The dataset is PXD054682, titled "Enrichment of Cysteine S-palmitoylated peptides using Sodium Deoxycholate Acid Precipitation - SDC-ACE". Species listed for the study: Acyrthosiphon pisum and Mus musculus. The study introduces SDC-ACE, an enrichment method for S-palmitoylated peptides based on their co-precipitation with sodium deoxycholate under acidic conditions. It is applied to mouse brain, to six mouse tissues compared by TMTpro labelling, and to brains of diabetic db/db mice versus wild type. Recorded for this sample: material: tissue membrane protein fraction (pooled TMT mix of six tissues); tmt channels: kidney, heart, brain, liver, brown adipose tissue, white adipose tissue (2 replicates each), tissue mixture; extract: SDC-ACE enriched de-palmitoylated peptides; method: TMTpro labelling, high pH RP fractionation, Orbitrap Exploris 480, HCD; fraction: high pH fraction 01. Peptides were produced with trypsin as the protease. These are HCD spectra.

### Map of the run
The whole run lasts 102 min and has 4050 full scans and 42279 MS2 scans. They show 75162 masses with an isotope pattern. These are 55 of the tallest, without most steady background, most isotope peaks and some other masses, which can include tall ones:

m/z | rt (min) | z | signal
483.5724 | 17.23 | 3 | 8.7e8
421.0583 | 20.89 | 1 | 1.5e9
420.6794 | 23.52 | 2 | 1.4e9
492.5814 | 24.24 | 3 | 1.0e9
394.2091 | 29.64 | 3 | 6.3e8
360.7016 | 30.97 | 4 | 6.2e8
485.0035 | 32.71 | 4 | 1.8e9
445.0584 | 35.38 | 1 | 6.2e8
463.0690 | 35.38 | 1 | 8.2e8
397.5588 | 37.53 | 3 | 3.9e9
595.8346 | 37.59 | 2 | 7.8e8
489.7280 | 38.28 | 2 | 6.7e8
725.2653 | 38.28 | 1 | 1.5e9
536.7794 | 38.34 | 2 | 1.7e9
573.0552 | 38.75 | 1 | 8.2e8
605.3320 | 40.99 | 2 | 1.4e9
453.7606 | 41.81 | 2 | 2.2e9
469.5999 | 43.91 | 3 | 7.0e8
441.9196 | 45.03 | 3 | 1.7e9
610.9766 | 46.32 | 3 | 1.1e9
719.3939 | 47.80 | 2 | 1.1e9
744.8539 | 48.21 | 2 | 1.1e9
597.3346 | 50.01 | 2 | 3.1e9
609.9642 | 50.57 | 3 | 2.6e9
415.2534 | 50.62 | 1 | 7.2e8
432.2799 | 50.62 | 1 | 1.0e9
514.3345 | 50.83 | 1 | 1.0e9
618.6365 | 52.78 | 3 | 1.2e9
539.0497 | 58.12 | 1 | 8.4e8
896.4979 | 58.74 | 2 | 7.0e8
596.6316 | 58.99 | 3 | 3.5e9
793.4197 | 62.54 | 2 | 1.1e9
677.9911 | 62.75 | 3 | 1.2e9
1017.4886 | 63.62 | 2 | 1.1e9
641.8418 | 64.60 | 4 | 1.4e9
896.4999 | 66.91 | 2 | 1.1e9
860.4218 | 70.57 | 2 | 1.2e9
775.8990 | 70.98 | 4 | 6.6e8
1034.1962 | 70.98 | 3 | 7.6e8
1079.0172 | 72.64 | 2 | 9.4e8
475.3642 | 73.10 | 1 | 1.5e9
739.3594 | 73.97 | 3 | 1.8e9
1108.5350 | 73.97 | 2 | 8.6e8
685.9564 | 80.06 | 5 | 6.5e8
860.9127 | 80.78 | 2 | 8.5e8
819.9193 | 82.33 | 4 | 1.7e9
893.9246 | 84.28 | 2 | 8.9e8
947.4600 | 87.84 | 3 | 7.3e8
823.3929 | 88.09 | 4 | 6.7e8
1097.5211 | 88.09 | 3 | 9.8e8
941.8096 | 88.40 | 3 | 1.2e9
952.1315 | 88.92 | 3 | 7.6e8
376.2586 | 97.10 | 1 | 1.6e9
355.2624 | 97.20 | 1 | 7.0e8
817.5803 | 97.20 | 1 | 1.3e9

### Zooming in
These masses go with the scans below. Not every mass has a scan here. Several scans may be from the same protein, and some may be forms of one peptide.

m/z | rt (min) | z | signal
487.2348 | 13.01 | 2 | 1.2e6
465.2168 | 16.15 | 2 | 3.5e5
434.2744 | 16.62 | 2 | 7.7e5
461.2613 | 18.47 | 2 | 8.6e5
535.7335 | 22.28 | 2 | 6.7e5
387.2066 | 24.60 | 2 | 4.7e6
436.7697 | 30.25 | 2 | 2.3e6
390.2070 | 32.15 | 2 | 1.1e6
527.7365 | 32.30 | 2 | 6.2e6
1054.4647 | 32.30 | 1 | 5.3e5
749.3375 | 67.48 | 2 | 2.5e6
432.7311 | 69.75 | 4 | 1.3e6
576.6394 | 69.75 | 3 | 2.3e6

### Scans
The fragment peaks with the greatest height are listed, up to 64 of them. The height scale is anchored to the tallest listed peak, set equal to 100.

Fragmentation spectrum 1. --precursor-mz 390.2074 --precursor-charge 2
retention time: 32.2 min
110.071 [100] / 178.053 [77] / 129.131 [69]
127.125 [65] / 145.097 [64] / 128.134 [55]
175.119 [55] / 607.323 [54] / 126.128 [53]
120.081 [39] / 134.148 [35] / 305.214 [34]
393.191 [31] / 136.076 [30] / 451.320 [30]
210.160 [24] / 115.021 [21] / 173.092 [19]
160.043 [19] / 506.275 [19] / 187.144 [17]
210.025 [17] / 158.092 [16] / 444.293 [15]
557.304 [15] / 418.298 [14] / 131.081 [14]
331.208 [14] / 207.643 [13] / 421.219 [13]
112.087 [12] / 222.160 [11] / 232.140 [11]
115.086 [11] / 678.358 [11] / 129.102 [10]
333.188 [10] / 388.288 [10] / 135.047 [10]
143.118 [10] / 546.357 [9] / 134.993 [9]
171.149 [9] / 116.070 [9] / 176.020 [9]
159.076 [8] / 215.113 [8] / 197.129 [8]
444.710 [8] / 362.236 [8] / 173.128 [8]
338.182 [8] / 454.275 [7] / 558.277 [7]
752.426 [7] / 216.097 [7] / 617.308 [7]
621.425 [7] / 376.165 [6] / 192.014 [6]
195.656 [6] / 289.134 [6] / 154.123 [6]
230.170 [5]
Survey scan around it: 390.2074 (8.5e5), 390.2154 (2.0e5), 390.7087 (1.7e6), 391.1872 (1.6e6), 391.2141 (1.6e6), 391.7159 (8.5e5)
Annotated peaks:
ion	m/z
y1	175.119
y3	393.191
y4	506.275
y5	607.323
y6	678.358
b2	173.092
y1-NH3	158.092
y2-NH3	289.134
y3-NH3	376.165
a2	145.097
imm R-NH3	112.087
Peptide: TATLSMR
Assignment confidence: firm

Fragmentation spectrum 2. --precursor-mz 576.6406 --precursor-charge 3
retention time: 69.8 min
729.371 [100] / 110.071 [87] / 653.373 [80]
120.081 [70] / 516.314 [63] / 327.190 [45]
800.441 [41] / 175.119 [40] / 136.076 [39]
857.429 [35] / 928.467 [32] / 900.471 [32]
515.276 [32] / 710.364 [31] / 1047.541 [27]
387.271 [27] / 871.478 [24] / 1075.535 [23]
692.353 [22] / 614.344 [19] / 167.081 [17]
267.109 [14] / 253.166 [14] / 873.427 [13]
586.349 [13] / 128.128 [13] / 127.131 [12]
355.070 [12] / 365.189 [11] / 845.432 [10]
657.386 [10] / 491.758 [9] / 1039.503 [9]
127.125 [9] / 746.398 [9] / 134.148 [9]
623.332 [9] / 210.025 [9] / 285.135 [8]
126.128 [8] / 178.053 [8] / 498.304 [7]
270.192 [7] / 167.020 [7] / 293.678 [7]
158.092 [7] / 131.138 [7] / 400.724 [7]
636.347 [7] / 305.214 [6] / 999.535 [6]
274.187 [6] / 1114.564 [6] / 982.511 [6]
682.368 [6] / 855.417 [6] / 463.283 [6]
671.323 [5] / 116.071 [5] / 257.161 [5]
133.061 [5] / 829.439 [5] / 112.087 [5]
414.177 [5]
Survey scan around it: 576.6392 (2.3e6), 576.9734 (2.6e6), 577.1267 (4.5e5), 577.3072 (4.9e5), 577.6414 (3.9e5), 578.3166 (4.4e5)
Annotated peaks:
ion	m/z
y1	175.119
y2	274.187
y3	387.271
y4	516.314
y5	653.373
y5 2+	327.190
y6	800.441
y6 2+	400.724
y7	871.478
y8	999.535
y9	1114.564
b2	270.192
b4	515.276
b5	614.344
b6	729.371
b6 2+	365.189
b7	857.429
b8	928.467
b9	1075.535
b11 2+	671.323
y1-NH3	158.092
y2-NH3	257.161
y4-H2O	498.304
y5-NH3	636.347
y8-NH3	982.511
y8-NH3 2+	491.758
b2-NH3	253.166
a5	586.349
a7	829.439
a8	900.471
a9	1047.541
int(HE)	267.109
int(FH)	285.135
int(FHE)	414.177
imm H	110.071
imm R-NH3	112.087
imm F	120.081
Peptide: IRMNVDQAFHELVR
Assignment confidence: firm

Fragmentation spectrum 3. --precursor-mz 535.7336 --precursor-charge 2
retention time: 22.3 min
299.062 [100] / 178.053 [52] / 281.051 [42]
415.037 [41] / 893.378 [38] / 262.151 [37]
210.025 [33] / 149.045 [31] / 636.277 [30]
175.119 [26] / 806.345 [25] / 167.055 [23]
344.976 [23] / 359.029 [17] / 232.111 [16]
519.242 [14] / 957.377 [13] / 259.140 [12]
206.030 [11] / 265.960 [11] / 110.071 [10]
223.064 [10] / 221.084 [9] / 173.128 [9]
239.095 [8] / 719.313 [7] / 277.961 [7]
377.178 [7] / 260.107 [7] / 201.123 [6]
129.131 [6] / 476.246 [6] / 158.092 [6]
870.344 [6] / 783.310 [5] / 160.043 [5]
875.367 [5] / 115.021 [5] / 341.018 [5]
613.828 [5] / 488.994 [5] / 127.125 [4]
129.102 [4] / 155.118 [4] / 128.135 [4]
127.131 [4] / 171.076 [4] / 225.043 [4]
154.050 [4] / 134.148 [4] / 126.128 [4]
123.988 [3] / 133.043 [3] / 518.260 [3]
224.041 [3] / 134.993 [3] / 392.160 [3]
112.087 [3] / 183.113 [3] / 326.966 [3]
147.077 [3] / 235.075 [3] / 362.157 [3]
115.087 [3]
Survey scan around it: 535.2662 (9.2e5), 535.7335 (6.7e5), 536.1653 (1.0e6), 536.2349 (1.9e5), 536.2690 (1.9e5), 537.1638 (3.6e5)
Annotated peaks:
ion	m/z
y1	175.119
y2	262.151
y3	377.178
y4	476.246
y5	636.277
y6	783.310
y6 2+	392.160
y7	870.344
y8	957.377
b2	201.123
y1-NH3	158.092
y6-CH4SO	719.313
y7-CH4SO	806.345
y8-CH4SO	893.378
b2-H2O	183.113
a2	173.128
imm R-NH3	112.087
imm C(cam)	133.043
Peptide: ISSM(ox)C(cam)VDSR
Assignment confidence: firm

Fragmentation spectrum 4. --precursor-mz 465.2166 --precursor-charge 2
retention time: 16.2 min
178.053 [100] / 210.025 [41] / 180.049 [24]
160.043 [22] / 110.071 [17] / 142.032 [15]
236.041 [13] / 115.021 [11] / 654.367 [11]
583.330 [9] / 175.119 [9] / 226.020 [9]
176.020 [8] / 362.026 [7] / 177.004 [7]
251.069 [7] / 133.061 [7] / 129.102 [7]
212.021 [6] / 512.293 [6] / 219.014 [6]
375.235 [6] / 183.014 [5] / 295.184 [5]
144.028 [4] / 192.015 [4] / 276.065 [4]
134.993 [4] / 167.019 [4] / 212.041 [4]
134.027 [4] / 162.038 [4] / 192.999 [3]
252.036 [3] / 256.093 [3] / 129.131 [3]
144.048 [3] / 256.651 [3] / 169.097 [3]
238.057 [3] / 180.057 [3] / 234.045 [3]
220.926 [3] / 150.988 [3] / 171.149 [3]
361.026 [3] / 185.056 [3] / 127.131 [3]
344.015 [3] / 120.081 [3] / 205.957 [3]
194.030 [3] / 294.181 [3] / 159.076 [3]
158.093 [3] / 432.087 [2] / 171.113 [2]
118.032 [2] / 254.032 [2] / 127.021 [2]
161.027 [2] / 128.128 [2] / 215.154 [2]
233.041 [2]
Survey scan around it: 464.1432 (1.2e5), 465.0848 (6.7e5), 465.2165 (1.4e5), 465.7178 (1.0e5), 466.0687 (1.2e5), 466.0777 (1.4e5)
Annotated peaks:
ion	m/z
y1	175.119
y3	375.235
y4	512.293
y4 2+	256.651
y5	583.330
y6	654.367
b2	276.065
y1-NH3	158.093
imm H	110.071
Peptide: DC(cam)AAHSLR
Assignment confidence: good

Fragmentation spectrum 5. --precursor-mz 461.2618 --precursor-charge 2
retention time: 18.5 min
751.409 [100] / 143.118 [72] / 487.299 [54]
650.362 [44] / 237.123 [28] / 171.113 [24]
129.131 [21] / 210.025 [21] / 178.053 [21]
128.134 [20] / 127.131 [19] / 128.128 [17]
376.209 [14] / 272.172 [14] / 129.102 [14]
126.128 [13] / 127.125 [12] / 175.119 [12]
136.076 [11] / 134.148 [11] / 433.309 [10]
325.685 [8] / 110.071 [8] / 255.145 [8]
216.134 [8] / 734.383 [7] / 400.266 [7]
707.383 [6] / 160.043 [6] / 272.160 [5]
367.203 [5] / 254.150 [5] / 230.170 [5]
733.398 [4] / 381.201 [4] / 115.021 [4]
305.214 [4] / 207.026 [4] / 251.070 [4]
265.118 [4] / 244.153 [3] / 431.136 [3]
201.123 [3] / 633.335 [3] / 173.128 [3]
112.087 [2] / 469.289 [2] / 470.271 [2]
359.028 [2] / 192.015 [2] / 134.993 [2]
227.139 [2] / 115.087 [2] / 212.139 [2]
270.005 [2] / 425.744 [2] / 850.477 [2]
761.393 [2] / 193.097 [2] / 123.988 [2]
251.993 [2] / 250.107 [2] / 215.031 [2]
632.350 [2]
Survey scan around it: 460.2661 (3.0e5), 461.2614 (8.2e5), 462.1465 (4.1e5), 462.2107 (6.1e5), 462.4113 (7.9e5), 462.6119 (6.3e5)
Annotated peaks:
ion	m/z
y1	175.119
y2	272.172
y3	400.266
y4	487.299
y4 2+	244.153
y6	751.409
y6 2+	376.209
y7	850.477
y7 2+	425.744
b2	171.113
b3	272.160
y2-NH3	255.145
y4-H2O	469.289
y4-NH3	470.271
y6-H2O	733.398
y6-NH3	734.383
y6-H2O 2+	367.203
b3-H2O	254.150
a2	143.118
int(VT-CO)	173.128
int(VT)	201.123
int(SK)	216.134
int(TY-CO)	237.123
int(TY)	265.118
imm R-NH3	112.087
imm Y	136.076
Peptide: AVTYSKPR
Assignment confidence: firm

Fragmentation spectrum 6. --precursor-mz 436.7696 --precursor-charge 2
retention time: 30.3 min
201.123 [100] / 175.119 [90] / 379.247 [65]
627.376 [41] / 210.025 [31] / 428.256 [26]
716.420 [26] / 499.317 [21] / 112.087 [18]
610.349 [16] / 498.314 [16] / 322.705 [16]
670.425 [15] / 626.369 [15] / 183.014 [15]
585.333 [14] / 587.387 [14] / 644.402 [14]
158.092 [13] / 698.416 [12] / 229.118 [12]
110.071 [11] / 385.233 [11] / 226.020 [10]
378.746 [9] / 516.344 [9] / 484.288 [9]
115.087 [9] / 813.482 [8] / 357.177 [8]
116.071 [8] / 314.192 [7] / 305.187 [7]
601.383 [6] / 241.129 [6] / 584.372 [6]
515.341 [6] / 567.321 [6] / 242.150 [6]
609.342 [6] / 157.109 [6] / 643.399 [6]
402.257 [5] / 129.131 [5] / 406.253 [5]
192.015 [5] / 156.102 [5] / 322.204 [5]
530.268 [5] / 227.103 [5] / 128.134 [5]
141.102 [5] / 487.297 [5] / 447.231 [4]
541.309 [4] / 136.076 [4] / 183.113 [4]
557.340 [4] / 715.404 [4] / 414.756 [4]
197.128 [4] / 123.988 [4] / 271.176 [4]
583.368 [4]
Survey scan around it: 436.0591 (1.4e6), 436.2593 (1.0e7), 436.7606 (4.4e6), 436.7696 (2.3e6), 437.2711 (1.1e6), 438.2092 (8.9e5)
Annotated peaks:
ion	m/z
y1	175.119
y5	587.387
y6	716.420
b4	484.288
b5	585.333
b6	698.416
y1-H2O	157.109
y1-NH3	158.092
y2-NH3	271.176
b5-H2O	567.321
a5	557.340
a6	670.425
precursor-NH3 2+	428.256
imm R-NH3	112.087
Peptide: REVVTLR
Assignment confidence: good

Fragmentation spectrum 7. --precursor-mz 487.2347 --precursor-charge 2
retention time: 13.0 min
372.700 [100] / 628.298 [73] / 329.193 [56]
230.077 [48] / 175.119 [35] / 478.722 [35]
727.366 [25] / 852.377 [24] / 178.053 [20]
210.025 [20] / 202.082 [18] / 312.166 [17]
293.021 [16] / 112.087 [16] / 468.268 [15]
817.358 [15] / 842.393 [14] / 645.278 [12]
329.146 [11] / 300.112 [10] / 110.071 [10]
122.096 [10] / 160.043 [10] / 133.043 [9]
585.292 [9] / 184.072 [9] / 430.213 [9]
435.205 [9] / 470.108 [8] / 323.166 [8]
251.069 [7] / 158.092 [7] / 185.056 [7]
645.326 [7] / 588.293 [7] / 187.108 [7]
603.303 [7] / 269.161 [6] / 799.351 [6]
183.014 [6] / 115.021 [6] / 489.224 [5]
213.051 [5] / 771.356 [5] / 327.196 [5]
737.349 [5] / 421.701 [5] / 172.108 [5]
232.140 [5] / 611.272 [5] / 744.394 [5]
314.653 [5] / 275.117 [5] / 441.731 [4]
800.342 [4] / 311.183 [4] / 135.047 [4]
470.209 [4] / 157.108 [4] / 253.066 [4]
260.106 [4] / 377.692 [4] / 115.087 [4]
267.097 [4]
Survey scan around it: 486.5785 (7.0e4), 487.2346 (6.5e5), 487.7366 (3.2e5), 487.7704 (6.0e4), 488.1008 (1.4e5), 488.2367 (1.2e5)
Annotated peaks:
ion	m/z
y1	175.119
y2	232.140
y3	329.193
y5	645.326
y5 2+	323.166
y6	744.394
y6 2+	372.700
y7 2+	430.213
b2	230.077
b3	329.146
b5	645.278
b7	799.351
y1-H2O	157.108
y1-NH3	158.092
y3-H2O	311.183
y3-NH3	312.166
y4-NH3	468.268
y5-NH3	628.298
y5-NH3 2+	314.653
y6-NH3	727.366
y7-NH3	842.393
y7-NH3 2+	421.701
b2-NH3	213.051
a2	202.082
a7	771.356
precursor-NH3 2+	478.722
int(VC(cam))	260.106
imm R-NH3	112.087
imm C(cam)	133.043
Peptide: NDVC(cam)RPGR
Assignment confidence: firm

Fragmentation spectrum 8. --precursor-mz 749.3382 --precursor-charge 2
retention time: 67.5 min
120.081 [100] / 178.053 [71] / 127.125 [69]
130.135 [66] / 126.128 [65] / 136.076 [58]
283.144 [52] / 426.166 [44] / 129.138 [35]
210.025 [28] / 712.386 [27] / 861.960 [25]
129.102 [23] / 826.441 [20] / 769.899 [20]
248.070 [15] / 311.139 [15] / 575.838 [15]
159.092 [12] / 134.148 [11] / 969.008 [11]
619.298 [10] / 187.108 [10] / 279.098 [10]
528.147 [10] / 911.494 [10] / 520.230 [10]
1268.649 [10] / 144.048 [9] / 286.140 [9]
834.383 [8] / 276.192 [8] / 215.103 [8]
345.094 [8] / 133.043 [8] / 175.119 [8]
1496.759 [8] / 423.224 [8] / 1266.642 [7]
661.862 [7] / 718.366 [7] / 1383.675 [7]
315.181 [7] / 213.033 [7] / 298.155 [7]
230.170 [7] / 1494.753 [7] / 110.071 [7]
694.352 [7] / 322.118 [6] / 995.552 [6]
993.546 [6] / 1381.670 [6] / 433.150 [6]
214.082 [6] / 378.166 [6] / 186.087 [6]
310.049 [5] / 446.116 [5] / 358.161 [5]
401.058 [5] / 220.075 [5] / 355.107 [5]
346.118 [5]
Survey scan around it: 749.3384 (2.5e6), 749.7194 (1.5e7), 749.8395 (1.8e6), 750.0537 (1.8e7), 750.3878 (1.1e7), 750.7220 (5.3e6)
Annotated peaks: none
Peptide: no confident match

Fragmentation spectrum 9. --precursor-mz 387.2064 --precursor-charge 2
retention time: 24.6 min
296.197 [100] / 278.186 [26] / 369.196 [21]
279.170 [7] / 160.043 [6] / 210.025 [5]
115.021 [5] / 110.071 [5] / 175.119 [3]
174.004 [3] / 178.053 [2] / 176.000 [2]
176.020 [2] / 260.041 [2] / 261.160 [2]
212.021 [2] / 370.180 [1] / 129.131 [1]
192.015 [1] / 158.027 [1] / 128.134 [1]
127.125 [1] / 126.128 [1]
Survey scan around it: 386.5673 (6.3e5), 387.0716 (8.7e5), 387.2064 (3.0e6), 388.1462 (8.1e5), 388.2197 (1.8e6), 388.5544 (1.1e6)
Annotated peaks: none
Peptide: unassigned

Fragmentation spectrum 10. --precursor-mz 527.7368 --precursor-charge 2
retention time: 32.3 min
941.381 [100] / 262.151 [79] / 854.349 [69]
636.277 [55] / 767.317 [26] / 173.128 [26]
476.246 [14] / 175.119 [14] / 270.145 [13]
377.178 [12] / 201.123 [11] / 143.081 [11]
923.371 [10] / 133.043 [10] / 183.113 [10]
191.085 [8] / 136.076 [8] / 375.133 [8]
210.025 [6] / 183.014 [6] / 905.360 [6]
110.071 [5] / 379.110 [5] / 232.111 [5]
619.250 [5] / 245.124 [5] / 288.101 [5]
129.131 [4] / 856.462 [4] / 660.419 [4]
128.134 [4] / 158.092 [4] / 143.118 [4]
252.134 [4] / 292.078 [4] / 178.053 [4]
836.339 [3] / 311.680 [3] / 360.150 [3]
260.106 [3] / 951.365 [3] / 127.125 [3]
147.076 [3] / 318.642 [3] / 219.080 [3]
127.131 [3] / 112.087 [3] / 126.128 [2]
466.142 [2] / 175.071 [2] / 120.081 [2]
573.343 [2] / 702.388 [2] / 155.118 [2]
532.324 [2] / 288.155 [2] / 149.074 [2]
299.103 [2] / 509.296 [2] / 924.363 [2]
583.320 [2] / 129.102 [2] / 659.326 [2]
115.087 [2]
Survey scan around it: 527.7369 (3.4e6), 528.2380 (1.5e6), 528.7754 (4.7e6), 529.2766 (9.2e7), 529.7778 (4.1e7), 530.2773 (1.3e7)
Compared with scan 3, the neutral mass is about 15.99 Da lighter. Recurring here: scan 3's b2, y1, y2, y3, y4 and y5. Shifted by that mass: that scan's y6 to 767.317, y7 to 854.349, y8 to 941.381.
Annotated peaks:
ion	m/z
y1	175.119
y2	262.151
y3	377.178
y4	476.246
y5	636.277
y5 2+	318.642
y6	767.317
y7	854.349
y8	941.381
b2	201.123
b3	288.155
y1-NH3	158.092
y2-NH3	245.124
y3-NH3	360.150
y5-NH3	619.250
y7-H2O	836.339
y8-H2O	923.371
y8-NH3	924.363
b2-H2O	183.113
b3-H2O	270.145
a2	173.128
int(SS-CO)	147.076
int(SS)	175.071
int(SM-CO)	191.085
int(SM)	219.080
int(C(cam)V-CO)	232.111
int(C(cam)V)	260.106
int(MC(cam))	292.078
int(C(cam)VD)	375.133
int(SMC(cam))	379.110
int(SSMC(cam))	466.142
imm R-NH3	112.087
imm C(cam)	133.043
Peptide: ISSMC(cam)VDSR
Assignment confidence: firm

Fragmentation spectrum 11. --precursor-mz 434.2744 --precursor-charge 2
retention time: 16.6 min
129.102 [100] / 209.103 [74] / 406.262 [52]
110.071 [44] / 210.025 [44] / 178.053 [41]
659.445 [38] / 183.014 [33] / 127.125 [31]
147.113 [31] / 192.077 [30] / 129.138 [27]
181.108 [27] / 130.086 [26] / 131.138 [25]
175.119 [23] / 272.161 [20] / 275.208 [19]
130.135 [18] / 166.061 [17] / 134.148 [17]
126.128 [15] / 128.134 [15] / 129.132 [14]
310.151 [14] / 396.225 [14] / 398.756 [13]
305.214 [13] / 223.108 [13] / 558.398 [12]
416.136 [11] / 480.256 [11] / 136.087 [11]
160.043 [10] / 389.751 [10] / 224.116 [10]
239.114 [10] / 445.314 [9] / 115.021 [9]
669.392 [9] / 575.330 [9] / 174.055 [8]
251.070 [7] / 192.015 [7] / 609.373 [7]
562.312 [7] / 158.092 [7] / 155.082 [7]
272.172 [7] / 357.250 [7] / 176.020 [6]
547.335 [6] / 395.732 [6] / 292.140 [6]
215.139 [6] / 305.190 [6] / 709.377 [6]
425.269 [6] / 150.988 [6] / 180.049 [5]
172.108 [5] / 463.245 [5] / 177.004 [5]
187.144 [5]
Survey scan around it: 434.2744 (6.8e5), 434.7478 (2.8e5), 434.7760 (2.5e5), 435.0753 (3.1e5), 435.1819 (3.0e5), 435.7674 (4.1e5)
Annotated peaks:
ion	m/z
y1	147.113
y2	275.208
b2	215.139
b5	480.256
y1-H2O	129.102
y1-NH3	130.086
b6-H2O	575.330
a2	187.144
precursor-H2O 2+	425.269
imm H	110.071
Peptide: LTAGHLKK
Assignment confidence: tentative

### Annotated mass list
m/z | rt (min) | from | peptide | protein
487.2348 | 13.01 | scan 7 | NDVC(cam)RPGR | Atp1b2
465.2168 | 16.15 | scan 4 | DC(cam)AAHSLR | Grm2
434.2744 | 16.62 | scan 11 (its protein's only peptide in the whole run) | LTAGHLKK (only a guess) | C2H2-type domain-containing protein (A0A8R1W1T9), if the peptide is right (rests on one peptide)
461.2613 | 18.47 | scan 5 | AVTYSKPR | Atp5mg
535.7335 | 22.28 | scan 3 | ISSM(ox)C(cam)VDSR | Vps35l
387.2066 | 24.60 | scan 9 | unknown | -
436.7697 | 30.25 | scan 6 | REVVTLR | Grm2 (or a close relative)
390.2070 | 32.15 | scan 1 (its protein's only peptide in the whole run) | TATLSMR | Bnip3 (or a close relative) (rests on one peptide)
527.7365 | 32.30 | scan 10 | ISSMC(cam)VDSR | Vps35l
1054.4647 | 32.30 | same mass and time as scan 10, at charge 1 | ISSMC(cam)VDSR | Vps35l
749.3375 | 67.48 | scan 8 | unknown | -
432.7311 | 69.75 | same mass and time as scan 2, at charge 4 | IRMNVDQAFHELVR | Rras2
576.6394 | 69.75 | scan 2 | IRMNVDQAFHELVR | Rras2

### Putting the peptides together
- Scans 4 and 6: 2 peptides of Metabotropic glutamate receptor 2 (Grm2, Q14BI2). These scans cover residues 361-368 and 714-720 of its 872 residues. 1 of the peptides could also come from a close relative.